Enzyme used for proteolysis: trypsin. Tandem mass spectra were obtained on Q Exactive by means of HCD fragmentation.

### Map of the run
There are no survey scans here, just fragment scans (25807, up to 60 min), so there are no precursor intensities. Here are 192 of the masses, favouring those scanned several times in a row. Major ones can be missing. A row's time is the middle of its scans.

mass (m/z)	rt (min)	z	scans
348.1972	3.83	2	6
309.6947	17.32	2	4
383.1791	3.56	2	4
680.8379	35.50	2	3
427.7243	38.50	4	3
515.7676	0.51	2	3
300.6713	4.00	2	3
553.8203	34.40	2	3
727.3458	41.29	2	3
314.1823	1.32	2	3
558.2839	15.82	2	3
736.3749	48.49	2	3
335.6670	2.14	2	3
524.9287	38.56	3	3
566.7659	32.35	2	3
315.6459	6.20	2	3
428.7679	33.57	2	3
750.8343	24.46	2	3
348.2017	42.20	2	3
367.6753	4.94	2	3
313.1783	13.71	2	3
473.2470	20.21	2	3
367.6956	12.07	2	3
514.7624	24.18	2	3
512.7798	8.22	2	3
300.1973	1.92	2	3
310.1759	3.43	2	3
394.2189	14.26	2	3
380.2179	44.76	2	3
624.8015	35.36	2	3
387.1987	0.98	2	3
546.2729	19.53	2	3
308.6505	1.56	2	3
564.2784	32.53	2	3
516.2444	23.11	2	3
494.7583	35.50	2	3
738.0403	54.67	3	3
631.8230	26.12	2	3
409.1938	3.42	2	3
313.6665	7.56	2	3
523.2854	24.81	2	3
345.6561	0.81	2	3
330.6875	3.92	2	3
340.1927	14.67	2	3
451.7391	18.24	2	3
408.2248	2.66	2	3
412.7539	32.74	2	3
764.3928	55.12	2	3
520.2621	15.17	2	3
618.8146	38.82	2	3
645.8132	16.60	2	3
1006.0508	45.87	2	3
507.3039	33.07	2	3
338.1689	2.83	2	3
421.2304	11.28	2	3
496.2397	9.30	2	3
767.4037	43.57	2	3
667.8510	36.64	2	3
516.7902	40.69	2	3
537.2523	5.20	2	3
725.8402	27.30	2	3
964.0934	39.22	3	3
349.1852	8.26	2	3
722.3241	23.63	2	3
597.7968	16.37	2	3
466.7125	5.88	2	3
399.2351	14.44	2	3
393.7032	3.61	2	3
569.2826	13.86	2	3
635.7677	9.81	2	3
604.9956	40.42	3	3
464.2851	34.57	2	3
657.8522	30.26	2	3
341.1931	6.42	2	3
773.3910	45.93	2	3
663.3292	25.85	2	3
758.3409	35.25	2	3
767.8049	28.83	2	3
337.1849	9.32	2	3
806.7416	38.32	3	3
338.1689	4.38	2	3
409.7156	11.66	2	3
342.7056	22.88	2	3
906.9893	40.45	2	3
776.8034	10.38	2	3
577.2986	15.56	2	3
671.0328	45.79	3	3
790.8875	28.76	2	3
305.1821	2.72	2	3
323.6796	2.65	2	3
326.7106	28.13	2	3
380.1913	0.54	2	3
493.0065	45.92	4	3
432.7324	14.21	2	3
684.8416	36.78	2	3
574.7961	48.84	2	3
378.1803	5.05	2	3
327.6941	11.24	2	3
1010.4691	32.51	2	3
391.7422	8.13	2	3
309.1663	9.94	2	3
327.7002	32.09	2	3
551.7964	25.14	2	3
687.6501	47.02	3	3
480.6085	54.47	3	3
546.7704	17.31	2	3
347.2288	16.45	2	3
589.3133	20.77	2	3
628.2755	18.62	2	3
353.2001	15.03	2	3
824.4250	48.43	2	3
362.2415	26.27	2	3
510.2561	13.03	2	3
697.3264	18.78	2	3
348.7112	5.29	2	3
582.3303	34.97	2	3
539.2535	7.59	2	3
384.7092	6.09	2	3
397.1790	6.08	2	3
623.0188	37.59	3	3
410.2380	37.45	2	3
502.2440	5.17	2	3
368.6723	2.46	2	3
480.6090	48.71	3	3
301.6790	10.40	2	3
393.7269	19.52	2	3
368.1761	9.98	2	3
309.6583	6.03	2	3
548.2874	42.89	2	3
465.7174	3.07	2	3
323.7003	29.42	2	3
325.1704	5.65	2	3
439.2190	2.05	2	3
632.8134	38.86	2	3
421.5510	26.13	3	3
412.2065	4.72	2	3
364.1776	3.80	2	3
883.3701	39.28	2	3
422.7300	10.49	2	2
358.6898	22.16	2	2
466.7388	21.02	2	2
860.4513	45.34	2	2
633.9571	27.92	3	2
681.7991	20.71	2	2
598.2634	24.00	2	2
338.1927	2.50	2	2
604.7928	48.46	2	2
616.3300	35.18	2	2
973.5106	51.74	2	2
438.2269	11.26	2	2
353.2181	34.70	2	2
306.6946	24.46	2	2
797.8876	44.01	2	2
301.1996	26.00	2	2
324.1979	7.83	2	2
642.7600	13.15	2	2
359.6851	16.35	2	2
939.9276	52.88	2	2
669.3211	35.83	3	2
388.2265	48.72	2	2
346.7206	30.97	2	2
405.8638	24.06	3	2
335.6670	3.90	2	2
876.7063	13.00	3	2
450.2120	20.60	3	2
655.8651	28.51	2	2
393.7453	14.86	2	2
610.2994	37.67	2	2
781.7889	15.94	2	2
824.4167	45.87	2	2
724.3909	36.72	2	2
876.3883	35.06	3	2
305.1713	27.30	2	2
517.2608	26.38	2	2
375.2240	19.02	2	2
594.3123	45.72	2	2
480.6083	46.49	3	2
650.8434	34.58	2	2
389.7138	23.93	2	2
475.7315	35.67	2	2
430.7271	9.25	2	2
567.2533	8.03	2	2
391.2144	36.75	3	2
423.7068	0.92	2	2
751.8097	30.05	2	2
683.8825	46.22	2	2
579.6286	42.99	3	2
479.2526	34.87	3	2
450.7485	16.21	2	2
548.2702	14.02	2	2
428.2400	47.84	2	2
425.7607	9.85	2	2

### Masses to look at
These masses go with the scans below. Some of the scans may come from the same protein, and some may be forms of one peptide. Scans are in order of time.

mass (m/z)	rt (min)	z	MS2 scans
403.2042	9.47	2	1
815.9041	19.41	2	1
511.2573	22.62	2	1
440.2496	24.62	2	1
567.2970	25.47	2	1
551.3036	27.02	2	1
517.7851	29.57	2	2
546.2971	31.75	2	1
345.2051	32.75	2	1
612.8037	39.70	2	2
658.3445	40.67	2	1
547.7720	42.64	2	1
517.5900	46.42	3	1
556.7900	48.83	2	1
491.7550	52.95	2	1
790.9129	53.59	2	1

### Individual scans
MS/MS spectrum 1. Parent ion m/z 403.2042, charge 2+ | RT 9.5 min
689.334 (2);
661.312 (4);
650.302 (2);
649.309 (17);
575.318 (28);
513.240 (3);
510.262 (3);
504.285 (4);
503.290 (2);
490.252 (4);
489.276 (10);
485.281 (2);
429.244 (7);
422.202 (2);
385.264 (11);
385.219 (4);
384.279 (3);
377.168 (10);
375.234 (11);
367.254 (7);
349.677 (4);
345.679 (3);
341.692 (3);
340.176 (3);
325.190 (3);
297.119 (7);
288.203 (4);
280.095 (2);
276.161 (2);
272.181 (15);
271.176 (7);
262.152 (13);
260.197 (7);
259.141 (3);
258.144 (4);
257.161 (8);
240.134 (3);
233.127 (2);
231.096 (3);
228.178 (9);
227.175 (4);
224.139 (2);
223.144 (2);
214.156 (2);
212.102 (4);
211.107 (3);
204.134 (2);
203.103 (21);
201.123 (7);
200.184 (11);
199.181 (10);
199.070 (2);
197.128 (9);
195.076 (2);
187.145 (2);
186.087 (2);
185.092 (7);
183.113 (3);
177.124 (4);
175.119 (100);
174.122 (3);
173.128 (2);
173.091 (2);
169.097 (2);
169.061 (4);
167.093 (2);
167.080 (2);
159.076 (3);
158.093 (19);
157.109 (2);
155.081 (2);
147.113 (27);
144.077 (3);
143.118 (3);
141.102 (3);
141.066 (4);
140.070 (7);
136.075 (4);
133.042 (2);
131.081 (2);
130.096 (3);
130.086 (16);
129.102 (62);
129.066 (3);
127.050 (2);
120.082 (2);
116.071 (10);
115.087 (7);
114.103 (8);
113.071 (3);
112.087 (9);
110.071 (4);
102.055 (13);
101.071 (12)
Rank 1: TEAEVTR, 95%
Fragment ions:
mz,ion
102.055,imm. E
112.087,imm. R-NH3
157.109,y1-H2O
158.093,y1-NH3
175.119,y1
203.103,a2
231.096,b2
259.141,y2-NH3
276.161,y2
375.234,y3
504.285,y4
575.318,y5

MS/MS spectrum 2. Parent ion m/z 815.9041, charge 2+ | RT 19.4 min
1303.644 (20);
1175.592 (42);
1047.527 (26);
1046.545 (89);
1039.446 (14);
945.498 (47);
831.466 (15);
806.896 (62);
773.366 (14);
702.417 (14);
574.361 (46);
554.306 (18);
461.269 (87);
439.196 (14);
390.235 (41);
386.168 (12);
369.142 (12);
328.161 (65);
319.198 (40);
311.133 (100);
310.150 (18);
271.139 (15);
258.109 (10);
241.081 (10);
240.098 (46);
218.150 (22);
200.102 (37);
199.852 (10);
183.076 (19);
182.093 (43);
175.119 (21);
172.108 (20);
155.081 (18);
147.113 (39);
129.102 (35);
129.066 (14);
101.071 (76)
Rank 1: QAQQETNEQIAATAK, 99%
Fragment ions:
mz,ion
101.071,a1
129.102,y1-H2O
147.113,y1
172.108,a2
182.093,b2-H2O
183.076,b2-NH3
200.102,b2
218.150,y2
240.098,int. QE-H2O
258.109,int. QE
310.150,b3-H2O
311.133,b3-NH3
319.198,y3
328.161,b3
386.168,int. QQE
390.235,y4
439.196,b4-NH3
461.269,y5
574.361,y6
702.417,y7
806.896,parent-H2O 2+
831.466,y8
945.498,y9
1039.446,b9-H2O
1046.545,y10
1175.592,y11
1303.644,y12

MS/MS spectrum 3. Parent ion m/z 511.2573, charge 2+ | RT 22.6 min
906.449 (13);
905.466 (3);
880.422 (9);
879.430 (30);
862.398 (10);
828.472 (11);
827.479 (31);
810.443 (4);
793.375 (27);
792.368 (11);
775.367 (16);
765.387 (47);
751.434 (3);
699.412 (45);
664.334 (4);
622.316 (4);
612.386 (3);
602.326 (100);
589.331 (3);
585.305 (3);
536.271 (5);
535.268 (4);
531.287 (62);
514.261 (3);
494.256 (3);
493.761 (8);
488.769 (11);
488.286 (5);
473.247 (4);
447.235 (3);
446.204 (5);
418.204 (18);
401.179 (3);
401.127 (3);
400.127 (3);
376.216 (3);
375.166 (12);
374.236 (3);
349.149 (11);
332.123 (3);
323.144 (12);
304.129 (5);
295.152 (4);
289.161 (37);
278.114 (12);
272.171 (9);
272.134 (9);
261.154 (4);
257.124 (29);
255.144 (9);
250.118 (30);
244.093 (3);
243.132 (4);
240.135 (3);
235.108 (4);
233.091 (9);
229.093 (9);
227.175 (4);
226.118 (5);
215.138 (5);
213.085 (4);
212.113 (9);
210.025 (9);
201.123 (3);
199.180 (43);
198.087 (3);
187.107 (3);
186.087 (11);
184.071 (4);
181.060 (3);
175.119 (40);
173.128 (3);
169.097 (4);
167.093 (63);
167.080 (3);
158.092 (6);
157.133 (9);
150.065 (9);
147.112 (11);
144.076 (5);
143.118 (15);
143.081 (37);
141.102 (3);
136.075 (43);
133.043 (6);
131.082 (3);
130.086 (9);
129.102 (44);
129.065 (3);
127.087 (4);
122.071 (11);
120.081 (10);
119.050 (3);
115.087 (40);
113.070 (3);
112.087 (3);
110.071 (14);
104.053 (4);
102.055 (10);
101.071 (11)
Rank 1: AANYALENR, 99%
Fragment ions:
mz,ion
102.055,imm. E
112.087,imm. R-NH3
115.087,a2
136.075,imm. Y
143.081,b2
158.092,y1-NH3
175.119,y1
186.087,int. AN
215.138,int. LE-CO
235.108,int. YA
243.132,int. LE
244.093,int. EN
250.118,int. NY-CO
257.124,b3
272.134,y2-NH3
278.114,int. NY
289.161,y2
349.149,int. ANY
401.179,y3-NH3
418.204,y3
514.261,y4-NH3
531.287,y4
602.326,y5
765.387,y6
862.398,y7-NH3
879.430,y7

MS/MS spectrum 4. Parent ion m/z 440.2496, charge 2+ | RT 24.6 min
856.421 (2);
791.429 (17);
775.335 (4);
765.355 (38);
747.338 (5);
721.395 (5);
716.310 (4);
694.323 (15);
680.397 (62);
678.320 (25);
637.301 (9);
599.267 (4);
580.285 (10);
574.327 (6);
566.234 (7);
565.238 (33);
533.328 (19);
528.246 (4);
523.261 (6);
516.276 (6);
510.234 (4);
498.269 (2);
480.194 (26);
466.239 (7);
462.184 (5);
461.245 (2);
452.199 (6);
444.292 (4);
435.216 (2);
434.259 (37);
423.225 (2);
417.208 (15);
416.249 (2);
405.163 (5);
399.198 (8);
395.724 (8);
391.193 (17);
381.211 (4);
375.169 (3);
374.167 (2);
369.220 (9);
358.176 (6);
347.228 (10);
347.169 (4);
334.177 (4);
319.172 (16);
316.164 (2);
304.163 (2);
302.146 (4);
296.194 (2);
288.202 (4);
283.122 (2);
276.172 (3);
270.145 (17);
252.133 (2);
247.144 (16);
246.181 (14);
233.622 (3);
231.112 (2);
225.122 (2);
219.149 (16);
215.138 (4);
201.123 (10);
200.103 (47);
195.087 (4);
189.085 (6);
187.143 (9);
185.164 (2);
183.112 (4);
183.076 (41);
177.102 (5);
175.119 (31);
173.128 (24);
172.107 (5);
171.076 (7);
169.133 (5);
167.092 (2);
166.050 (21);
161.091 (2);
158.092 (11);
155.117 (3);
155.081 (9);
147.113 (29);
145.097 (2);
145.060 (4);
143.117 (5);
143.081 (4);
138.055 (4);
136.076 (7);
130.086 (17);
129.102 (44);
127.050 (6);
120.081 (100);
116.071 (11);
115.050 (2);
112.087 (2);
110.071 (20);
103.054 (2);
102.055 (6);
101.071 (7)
Rank 1: AQFVSTVK, 99%
Fragment ions:
mz,ion
101.071,imm. Q
120.081,imm. F
129.102,y1-H2O
130.086,y1-NH3
147.113,y1
172.107,a2
183.076,b2-NH3
200.103,b2
246.181,y2
316.164,int. FVS-H2O
334.177,int. FVS
347.169,b3
347.228,y3
395.724,y7-H2O 2+
416.249,y4-H2O
434.259,y4
533.328,y5
680.397,y6
791.429,y7-NH3

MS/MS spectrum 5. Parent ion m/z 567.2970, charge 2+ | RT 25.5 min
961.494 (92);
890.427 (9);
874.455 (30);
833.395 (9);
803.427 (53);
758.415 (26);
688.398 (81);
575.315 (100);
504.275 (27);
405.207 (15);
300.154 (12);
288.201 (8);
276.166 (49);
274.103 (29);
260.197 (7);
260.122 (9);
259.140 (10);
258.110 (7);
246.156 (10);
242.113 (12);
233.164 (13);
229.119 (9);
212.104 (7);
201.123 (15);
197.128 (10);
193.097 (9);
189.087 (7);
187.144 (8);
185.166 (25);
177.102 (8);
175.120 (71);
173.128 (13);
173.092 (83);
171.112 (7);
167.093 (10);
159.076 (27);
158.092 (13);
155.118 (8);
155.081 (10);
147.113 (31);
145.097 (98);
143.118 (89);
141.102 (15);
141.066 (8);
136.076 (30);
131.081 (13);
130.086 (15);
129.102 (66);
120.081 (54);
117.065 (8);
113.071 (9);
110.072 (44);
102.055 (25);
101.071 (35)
Rank 1: TASADIAVETR, 90%
Fragment ions:
mz,ion
102.055,imm. E
131.081,int. AS-CO
141.066,int. AS-H2O
143.118,int. AV-CO
145.097,a2
155.081,b2-H2O
158.092,y1-NH3
159.076,int. AS
171.112,int. AV
173.092,b2
175.120,y1
201.123,int. DI-CO
229.119,int. DI
242.113,b3-H2O
259.140,y2-NH3
260.122,b3
274.103,int. SAD
276.166,y2
300.154,int. ADI
405.207,y3
504.275,y4
575.315,y5
688.398,y6
803.427,y7
874.455,y8
961.494,y9

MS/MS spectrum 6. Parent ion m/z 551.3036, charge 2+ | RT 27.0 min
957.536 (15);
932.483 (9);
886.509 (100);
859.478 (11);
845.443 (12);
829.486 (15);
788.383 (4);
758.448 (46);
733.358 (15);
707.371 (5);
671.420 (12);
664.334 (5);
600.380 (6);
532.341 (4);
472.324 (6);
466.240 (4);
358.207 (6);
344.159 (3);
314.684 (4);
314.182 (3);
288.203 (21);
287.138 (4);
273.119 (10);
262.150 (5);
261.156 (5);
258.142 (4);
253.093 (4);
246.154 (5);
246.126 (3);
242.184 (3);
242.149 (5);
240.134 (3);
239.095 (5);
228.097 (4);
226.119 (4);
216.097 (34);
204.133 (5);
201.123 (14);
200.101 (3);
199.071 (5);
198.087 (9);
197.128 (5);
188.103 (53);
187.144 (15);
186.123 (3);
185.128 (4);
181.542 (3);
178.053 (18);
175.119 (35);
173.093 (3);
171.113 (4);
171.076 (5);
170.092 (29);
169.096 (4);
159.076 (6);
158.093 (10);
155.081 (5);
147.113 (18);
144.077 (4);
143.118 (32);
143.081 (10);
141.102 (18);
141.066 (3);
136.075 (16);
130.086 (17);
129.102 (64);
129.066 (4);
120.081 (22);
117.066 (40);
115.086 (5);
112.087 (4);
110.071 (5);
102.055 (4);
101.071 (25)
Rank 1: [Carbamidomethyl]-SAGASAQLIAR, 70%
Fragment ions:
mz,ion
101.071,imm. Q
112.087,imm. R-NH3
117.066,a1
129.066,int. AG
141.066,int. AS-H2O
158.093,y1-NH3
159.076,int. AS
175.119,y1
185.128,int. IA
188.103,a2
198.087,b2-H2O
200.101,int. AQ
216.097,b2
242.149,int. QL
246.154,y2
273.119,b3
344.159,b4
472.324,y4
600.380,y5
671.420,y6
758.448,y7
829.486,y8
886.509,y9
957.536,y10

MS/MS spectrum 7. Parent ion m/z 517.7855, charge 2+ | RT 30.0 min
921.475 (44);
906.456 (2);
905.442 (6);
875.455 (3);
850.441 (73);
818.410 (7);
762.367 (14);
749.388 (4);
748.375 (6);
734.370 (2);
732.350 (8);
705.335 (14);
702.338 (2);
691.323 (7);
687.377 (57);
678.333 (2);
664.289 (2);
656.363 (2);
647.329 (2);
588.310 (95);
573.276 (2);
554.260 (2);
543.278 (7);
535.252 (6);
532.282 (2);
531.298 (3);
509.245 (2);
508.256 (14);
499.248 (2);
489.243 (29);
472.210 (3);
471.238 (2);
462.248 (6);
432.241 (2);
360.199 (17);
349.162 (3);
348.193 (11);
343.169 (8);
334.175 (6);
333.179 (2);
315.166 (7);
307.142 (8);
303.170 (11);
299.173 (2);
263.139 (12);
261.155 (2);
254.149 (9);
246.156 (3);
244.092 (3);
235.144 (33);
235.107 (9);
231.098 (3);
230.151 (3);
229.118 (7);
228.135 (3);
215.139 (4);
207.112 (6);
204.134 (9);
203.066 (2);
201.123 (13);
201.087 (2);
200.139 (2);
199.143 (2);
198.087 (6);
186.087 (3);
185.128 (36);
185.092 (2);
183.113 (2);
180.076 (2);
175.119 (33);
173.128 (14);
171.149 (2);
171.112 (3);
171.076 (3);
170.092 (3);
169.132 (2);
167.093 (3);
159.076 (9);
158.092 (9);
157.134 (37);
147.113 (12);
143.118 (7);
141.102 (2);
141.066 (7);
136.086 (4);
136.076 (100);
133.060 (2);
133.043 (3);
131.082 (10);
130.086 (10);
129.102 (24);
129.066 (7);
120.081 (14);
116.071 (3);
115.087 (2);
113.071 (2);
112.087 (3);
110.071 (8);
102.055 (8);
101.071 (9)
Rank 1: IAYVVENAR, 99%
Fragment ions:
mz,ion
102.055,imm. E
112.087,imm. R-NH3
136.076,imm. Y
157.134,a2
158.092,y1-NH3
171.149,int. VV-CO
175.119,y1
185.128,b2
186.087,int. NA
199.143,int. VV
201.123,int. VE-CO
207.112,int. AY-CO
229.118,int. VE
235.107,int. AY
235.144,int. YV-CO
244.092,int. EN
246.156,y2
263.139,int. YV
334.175,int. AYV
343.169,y3-NH3
348.193,b3
360.199,y3
472.210,y4-NH3
489.243,y4
588.310,y5
687.377,y6
850.441,y7
921.475,y8

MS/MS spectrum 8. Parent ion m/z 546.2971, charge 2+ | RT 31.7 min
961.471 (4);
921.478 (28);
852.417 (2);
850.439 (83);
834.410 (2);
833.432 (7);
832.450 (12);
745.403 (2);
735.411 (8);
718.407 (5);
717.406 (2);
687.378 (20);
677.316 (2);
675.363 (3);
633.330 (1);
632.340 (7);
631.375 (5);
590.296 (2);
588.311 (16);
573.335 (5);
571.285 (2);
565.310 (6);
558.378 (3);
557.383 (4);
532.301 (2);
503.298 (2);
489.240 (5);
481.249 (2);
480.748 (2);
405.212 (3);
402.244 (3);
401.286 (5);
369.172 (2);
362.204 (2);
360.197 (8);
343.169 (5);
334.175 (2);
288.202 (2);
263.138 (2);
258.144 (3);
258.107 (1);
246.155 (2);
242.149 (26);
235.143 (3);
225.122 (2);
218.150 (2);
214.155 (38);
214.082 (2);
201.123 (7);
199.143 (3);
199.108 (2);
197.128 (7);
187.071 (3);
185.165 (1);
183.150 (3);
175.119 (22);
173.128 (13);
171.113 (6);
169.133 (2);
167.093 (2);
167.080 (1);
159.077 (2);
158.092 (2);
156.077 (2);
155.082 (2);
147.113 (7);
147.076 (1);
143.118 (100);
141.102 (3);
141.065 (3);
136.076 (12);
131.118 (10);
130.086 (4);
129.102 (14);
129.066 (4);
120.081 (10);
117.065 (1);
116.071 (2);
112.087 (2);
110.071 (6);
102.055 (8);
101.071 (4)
Relative to scan 7, this peptide measures about 57.02 Da heavier. Recurring here: scan 7's y1, y2, y3, y4, y5, y6, y7 and y8. Moved by the same mass: scan 7's b2 to 242.149, b3 to 405.212.
Rank 1: [Carbamidomethyl]-IAYVVENAR, 85%
Fragment ions:
mz,ion
102.055,imm. E
112.087,imm. R-NH3
136.076,imm. Y
143.118,a1
158.092,y1-NH3
171.113,b1
175.119,y1
199.143,int. VV
214.155,a2
235.143,int. YV-CO
242.149,b2
246.155,y2
263.138,int. YV
334.175,int. AYV
343.169,y3-NH3
360.197,y3
405.212,b3
489.240,y4
571.285,y5-NH3
588.311,y5
687.378,y6
850.439,y7
921.478,y8

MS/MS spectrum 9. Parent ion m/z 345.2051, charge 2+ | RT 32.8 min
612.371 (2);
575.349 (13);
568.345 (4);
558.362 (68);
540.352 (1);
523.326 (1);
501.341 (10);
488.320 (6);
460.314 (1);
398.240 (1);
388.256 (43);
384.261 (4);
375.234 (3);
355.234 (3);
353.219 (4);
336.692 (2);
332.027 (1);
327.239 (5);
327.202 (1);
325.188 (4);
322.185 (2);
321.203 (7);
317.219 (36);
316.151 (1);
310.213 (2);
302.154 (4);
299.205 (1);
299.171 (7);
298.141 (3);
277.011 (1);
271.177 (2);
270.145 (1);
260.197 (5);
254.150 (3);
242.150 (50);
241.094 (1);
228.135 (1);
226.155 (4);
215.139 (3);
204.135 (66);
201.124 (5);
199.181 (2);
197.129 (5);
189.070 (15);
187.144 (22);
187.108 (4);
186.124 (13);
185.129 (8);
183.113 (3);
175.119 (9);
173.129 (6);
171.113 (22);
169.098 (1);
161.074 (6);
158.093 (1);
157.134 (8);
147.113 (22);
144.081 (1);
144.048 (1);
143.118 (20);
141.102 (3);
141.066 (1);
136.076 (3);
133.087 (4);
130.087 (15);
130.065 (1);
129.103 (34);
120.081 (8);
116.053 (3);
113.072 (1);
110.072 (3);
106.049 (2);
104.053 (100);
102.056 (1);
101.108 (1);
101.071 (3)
Rank 1: MGIALGK, 99%
Fragment ions:
mz,ion
101.108,imm. K
104.053,imm. M
129.103,y1-H2O
130.087,y1-NH3
143.118,int. GI-CO
147.113,y1
157.134,int. IA-CO
161.074,a2
171.113,int. GI
185.129,int. IA
186.124,y2-H2O
187.108,y2-NH3
189.070,b2
204.135,y2
242.150,int. GIA
302.154,b3
317.219,y3
336.692,parent-NH3 2+
355.234,int. GIAL
388.256,y4
501.341,y5
558.362,y6

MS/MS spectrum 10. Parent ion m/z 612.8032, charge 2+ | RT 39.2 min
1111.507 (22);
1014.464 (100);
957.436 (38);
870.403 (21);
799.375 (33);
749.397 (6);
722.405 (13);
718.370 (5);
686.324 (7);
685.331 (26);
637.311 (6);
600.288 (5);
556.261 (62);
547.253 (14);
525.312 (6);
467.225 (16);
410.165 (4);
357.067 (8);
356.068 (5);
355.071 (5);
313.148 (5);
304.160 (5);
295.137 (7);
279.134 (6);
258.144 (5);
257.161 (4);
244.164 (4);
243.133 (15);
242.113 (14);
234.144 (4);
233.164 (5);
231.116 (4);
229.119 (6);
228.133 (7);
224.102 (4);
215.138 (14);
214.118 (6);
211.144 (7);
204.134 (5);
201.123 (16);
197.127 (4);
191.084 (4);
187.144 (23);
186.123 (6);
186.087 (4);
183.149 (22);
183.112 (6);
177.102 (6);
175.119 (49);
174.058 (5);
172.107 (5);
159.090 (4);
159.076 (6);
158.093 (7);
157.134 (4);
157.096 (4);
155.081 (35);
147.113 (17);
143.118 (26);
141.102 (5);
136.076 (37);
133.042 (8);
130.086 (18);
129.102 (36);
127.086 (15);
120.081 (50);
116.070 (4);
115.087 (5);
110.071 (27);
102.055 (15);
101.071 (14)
Rank 1: LPGSANAFYER, 99%
Fragment ions:
mz,ion
102.055,imm. E
120.081,imm. F
127.086,int. PG-CO
136.076,imm. Y
155.081,int. PG
158.093,y1-NH3
159.076,int. SA
175.119,y1
183.149,a2
186.087,int. AN
211.144,b2
224.102,int. PGS-H2O
242.113,int. PGS
304.160,y2
313.148,int. PGSA
467.225,y3
547.253,y10-H2O 2+
556.261,y10 2+
685.331,y5
799.375,y6
870.403,y7
957.436,y8
1014.464,y9
1111.507,y10

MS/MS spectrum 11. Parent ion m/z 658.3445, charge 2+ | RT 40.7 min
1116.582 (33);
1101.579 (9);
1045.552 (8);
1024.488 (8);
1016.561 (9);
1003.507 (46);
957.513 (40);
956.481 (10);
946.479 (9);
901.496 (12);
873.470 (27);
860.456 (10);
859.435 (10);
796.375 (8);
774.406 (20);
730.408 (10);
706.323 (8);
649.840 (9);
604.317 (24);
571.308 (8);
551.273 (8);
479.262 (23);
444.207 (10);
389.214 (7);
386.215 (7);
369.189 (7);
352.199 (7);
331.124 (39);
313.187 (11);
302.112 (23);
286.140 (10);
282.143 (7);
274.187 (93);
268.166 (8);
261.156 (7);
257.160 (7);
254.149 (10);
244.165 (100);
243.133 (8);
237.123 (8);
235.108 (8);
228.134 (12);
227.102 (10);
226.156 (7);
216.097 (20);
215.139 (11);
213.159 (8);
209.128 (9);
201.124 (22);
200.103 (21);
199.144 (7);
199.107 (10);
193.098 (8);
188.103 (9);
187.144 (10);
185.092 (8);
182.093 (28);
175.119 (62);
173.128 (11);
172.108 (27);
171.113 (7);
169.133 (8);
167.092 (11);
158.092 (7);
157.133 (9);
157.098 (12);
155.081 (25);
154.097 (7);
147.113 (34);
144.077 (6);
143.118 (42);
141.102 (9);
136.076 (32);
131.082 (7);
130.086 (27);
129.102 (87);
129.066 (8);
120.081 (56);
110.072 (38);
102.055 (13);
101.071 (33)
Rank 1: QAIGSEEVIDVR, 99%
Fragment ions:
mz,ion
101.071,a1
102.055,imm. E
158.092,y1-NH3
172.108,a2
175.119,y1
182.093,b2-H2O
200.103,b2
257.160,y2-NH3
274.187,y2
313.187,b3
352.199,b4-H2O
389.214,y3
730.408,y6
796.375,b8-H2O
946.479,y8
1003.507,y9
1024.488,b10-H2O
1116.582,y10

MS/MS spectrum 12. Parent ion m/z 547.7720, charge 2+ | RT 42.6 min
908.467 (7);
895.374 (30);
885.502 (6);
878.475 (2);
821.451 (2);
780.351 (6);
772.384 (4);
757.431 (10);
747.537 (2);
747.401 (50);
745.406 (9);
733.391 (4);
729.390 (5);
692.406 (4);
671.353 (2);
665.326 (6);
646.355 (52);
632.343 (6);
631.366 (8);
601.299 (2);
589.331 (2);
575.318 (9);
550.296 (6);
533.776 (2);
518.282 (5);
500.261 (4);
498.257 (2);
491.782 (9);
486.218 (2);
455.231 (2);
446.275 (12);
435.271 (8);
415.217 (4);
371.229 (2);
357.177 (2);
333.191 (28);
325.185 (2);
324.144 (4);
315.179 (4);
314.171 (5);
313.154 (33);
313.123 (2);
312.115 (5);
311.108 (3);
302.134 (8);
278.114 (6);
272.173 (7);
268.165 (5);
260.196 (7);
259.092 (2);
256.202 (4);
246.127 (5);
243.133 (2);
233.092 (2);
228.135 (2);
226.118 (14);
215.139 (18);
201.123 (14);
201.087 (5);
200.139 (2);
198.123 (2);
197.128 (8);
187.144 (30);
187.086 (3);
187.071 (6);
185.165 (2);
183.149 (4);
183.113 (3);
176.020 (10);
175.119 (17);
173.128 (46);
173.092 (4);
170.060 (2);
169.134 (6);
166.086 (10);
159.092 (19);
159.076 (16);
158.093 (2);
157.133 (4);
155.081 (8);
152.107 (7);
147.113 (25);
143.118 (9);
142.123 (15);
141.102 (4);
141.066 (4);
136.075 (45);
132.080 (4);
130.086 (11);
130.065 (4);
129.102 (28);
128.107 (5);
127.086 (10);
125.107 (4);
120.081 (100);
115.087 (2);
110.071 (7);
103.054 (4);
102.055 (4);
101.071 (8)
Rank 1: DAYNIEELK, 90%
Fragment ions:
mz,ion
102.055,imm. E
129.102,y1-H2O
130.086,y1-NH3
136.075,imm. Y
147.113,y1
159.076,a2
187.071,b2
260.196,y2
371.229,y3-H2O
518.282,y4
631.366,y5
745.406,y6
908.467,y7

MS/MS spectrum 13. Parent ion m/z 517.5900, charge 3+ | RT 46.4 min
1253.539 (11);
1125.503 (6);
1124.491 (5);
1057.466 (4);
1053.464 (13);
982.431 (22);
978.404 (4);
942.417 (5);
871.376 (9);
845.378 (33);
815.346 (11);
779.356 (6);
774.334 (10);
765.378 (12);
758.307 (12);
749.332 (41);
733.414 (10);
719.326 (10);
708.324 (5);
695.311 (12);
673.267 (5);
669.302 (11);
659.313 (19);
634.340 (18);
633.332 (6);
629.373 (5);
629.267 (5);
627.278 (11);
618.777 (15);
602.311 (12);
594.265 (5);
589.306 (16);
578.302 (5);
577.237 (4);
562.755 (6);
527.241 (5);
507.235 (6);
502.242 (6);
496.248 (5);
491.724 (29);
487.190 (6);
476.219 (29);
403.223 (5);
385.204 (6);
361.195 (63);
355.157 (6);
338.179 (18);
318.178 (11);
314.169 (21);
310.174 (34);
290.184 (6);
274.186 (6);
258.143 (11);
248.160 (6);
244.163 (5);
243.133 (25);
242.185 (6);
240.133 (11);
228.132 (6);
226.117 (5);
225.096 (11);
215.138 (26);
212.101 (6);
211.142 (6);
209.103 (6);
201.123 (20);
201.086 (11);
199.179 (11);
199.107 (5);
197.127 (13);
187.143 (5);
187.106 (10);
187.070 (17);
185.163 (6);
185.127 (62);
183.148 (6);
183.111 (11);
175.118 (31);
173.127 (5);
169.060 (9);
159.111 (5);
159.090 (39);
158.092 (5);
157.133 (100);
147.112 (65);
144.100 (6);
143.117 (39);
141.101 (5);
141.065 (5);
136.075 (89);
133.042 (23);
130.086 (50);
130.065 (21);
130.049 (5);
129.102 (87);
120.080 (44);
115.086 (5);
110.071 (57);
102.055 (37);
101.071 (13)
Rank 1: IAIEAAHADYWYK, 90%
Fragment ions:
mz,ion
102.055,imm. E
110.071,imm. H
129.102,y1-H2O
130.086,y1-NH3
136.075,imm. Y
147.112,y1
157.133,a2
159.090,imm. W
185.127,b2
310.174,y2
314.169,int. AIE
385.204,int. AIEA
487.190,int. HADY
491.724,y7 2+
496.248,y3
527.241,y8 2+
562.755,y9 2+
627.278,y10 2+
659.313,y4
719.326,y12 2+
774.334,y5
845.378,y6
982.431,y7
1053.464,y8
1124.491,y9
1125.503,y9 M+1
1253.539,y10

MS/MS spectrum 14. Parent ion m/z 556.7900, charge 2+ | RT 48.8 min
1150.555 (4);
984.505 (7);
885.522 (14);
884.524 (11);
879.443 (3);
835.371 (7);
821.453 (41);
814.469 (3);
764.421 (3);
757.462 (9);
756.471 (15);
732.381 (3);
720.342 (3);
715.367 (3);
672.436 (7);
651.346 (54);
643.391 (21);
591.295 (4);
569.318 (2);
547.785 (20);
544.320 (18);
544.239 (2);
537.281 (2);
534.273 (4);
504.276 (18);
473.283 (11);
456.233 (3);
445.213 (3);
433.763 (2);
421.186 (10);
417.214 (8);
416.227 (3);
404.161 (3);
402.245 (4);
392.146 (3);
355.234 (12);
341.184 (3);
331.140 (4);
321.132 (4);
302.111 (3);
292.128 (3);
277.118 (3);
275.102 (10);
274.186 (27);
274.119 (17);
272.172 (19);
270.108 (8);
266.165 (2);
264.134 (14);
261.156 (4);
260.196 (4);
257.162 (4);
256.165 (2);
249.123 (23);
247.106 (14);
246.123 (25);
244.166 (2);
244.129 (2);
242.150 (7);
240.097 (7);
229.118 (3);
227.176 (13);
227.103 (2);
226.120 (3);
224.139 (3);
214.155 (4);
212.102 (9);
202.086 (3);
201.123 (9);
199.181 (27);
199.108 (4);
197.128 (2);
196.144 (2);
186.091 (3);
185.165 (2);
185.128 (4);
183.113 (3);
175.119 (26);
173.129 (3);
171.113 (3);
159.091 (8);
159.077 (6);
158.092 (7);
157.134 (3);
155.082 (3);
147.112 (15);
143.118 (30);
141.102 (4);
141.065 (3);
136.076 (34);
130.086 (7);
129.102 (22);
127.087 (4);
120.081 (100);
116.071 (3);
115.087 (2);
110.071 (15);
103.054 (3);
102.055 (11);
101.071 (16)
Rank 1: QYGIFTEVR, 99%
Fragment ions:
mz,ion
101.071,a1
102.055,imm. E
120.081,imm. F
136.076,imm. Y
143.118,int. GI-CO
158.092,y1-NH3
171.113,int. GI
175.119,y1
201.123,int. EV-CO
229.118,int. EV
244.129,y4-NH3 2+
249.123,int. FT
257.162,y2-NH3
264.134,a2
274.119,b2-H2O
274.186,y2
275.102,b2-NH3
292.128,b2
331.140,b3-H2O
445.213,b4-NH3
504.276,y4
547.785,parent-H2O 2+
591.295,b5-H2O
651.346,y5
764.421,y6
821.453,y7
984.505,y8

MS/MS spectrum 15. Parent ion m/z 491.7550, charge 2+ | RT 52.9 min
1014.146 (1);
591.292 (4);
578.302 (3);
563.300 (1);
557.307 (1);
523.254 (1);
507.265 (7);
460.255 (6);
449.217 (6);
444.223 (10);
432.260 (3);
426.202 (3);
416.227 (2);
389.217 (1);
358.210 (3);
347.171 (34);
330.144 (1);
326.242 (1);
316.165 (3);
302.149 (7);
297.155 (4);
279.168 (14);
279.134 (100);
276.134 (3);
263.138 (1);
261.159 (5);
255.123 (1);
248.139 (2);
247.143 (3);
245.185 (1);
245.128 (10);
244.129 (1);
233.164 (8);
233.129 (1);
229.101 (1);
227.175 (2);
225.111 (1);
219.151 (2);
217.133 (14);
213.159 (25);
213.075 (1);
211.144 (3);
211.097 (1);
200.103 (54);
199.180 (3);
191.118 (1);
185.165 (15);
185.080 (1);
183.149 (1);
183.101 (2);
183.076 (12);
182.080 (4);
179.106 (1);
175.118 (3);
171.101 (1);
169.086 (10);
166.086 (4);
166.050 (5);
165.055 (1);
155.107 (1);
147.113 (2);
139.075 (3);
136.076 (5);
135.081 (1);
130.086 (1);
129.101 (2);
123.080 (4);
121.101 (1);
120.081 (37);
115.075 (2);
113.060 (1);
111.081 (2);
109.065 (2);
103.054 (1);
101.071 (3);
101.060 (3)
Rank 1: AQFIPFPY, 99%
Fragment ions:
mz,ion
101.071,imm. Q
120.081,imm. F
136.076,imm. Y
182.080,y1
183.076,b2-NH3
183.149,int. IP-CO
200.103,b2
211.144,int. IP
217.133,int. PF-CO
233.164,int. FI-CO
245.128,int. PF
248.139,int. QF-CO
261.159,int. FI
276.134,int. QF
279.134,y2
330.144,b3-NH3
347.171,b3
358.210,int. FIP
389.217,int. QFI
426.202,y3
432.260,a4
460.255,b4
523.254,y4
557.307,b5

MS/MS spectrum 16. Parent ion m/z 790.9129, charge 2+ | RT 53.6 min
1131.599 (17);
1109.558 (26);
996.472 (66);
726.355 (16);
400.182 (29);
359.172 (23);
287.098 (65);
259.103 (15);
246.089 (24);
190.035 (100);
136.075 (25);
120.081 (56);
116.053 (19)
Rank 1: GMGLLIGC[Carbamidomethyl]VLSDAFK, 90%
Fragment ions:
mz,ion
120.081,imm. F
246.089,b3
359.172,b4
996.472,y9
1109.558,y10

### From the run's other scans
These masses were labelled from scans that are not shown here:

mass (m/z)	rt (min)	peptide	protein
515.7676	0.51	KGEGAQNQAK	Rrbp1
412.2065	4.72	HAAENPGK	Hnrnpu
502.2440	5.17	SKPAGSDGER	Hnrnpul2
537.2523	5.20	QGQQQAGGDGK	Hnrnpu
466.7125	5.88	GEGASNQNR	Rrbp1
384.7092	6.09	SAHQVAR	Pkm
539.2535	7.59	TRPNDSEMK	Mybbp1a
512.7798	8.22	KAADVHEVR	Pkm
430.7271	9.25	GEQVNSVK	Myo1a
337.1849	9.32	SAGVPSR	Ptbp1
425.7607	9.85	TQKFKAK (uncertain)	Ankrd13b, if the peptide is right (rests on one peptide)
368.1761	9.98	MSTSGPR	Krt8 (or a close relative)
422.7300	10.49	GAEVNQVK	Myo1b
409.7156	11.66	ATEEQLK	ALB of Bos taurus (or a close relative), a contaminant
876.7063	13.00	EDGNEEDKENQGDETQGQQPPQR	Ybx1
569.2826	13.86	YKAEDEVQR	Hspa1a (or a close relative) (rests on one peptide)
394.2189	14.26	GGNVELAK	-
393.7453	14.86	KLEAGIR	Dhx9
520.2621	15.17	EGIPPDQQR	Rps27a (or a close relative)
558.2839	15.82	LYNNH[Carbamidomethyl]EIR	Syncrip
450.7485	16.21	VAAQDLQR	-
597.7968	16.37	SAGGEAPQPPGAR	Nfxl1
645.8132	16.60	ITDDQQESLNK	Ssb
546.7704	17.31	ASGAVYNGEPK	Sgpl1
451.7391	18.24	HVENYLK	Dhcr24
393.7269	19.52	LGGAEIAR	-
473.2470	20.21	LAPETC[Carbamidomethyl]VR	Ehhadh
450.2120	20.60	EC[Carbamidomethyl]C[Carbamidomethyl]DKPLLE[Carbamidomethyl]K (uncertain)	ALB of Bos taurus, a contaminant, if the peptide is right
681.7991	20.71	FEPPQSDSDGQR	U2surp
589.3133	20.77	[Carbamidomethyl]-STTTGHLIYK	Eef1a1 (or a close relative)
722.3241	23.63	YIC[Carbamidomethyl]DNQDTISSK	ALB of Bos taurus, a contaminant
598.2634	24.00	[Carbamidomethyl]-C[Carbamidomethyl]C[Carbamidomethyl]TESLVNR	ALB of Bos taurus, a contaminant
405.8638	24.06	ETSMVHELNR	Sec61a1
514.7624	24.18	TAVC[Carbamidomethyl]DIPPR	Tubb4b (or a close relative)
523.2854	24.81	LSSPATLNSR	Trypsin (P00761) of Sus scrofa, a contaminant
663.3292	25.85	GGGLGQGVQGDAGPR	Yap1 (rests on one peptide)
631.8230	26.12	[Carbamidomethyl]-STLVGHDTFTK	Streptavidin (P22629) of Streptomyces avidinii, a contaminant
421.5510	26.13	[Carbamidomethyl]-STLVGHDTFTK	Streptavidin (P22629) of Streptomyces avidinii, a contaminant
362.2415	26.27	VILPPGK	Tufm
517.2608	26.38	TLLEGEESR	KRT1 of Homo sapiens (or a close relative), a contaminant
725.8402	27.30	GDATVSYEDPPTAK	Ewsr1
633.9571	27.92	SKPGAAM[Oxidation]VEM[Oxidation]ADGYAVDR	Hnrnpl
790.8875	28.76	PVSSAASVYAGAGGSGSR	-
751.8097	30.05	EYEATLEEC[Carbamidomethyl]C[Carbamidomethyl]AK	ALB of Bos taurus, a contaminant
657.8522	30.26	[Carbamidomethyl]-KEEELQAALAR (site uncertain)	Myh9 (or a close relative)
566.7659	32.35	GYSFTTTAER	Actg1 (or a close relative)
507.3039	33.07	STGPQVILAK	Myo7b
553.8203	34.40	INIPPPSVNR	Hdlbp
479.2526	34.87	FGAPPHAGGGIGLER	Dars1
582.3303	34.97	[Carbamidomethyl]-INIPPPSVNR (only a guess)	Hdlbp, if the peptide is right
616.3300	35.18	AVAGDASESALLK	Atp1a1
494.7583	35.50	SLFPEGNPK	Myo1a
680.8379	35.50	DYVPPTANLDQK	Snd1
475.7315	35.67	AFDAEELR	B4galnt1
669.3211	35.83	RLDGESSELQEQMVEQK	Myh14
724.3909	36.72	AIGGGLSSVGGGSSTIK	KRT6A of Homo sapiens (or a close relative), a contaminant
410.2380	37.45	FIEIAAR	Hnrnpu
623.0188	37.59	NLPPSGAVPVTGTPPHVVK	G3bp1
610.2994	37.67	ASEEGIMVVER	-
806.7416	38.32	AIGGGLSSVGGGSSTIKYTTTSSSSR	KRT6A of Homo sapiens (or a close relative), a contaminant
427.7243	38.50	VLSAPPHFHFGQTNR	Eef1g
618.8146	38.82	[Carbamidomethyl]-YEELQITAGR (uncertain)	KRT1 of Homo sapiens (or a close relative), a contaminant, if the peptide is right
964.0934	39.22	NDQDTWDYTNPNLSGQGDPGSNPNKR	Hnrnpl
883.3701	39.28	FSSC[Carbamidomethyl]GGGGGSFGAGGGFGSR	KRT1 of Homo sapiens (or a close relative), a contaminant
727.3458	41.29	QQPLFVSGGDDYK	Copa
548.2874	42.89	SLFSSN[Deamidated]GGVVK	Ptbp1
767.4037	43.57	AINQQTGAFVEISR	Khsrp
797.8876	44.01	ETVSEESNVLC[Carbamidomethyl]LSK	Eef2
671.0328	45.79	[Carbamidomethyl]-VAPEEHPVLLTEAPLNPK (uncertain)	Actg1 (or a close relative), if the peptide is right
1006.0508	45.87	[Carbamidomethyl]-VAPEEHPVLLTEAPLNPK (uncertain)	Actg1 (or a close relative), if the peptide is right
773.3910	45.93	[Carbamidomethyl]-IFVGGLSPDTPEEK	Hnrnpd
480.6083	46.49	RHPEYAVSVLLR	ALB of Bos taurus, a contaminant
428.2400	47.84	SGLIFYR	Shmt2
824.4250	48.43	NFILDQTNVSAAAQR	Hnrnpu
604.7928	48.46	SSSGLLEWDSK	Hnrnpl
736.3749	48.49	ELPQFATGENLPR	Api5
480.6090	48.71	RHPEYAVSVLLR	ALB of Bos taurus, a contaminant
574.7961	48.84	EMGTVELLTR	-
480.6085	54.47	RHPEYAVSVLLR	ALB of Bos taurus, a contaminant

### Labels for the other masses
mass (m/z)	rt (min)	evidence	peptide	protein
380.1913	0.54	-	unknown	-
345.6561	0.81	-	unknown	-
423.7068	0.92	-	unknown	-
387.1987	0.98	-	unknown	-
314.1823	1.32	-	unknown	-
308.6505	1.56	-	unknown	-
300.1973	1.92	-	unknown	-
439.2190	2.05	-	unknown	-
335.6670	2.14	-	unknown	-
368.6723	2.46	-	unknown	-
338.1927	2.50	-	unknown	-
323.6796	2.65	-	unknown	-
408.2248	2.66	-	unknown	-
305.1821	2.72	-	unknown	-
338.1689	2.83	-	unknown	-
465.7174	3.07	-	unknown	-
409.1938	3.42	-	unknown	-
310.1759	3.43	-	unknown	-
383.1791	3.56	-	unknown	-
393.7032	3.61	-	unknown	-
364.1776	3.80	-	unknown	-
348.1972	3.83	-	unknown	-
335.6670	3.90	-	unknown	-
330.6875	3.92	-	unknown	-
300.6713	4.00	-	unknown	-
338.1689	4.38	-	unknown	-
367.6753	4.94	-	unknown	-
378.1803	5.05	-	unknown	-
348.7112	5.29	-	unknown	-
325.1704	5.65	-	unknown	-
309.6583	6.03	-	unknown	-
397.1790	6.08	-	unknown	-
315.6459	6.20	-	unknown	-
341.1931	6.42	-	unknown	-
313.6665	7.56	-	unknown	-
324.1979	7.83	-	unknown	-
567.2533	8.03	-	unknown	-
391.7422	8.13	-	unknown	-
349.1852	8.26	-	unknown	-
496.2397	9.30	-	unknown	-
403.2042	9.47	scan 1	TEAEVTR	-
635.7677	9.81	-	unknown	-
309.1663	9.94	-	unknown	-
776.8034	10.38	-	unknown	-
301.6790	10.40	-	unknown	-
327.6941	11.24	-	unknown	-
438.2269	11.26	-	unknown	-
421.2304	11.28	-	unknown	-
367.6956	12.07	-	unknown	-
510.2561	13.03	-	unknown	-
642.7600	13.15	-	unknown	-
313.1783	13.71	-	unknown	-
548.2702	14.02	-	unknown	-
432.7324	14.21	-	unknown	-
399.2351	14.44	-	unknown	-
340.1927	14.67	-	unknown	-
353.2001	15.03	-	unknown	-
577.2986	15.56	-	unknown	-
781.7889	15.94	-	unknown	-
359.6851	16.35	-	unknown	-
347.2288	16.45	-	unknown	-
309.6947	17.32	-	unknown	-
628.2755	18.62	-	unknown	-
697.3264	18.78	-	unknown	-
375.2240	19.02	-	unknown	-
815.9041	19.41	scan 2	QAQQETNEQIAATAK	-
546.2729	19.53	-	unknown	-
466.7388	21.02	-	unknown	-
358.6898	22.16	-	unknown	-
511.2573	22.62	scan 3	AANYALENR	-
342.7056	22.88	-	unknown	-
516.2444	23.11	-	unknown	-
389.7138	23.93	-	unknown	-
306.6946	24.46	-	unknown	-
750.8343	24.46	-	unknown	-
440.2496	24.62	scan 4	AQFVSTVK	-
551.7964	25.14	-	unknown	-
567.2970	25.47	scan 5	TASADIAVETR	-
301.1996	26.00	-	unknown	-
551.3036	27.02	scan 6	[Carbamidomethyl]-SAGASAQLIAR (uncertain)	-
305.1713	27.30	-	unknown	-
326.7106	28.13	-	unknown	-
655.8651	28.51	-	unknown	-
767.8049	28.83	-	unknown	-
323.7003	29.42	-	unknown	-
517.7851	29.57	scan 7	IAYVVENAR	-
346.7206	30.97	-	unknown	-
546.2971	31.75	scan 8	[Carbamidomethyl]-IAYVVENAR	-
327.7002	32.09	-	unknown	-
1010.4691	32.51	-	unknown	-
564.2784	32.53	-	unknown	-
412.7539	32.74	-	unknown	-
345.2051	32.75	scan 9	MGIALGK	-
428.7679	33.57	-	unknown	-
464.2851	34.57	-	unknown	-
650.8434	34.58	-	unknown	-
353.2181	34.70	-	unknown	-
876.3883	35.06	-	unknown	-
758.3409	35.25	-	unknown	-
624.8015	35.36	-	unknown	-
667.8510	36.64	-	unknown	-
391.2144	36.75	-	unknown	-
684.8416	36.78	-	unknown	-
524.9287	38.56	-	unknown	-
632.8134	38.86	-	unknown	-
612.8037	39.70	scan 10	LPGSANAFYER	-
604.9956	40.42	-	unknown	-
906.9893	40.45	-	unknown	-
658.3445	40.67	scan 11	QAIGSEEVIDVR	-
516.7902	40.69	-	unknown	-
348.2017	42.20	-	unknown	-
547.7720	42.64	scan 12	DAYNIEELK	-
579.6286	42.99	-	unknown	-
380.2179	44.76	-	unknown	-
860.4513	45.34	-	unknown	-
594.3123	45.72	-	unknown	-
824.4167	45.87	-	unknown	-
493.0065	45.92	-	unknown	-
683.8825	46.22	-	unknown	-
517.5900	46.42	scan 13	IAIEAAHADYWYK	-
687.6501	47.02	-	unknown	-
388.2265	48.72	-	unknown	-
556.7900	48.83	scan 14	QYGIFTEVR	-
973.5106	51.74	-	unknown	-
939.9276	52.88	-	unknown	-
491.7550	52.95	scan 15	AQFIPFPY	-
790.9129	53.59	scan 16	GMGLLIGC[Carbamidomethyl]VLSDAFK	-
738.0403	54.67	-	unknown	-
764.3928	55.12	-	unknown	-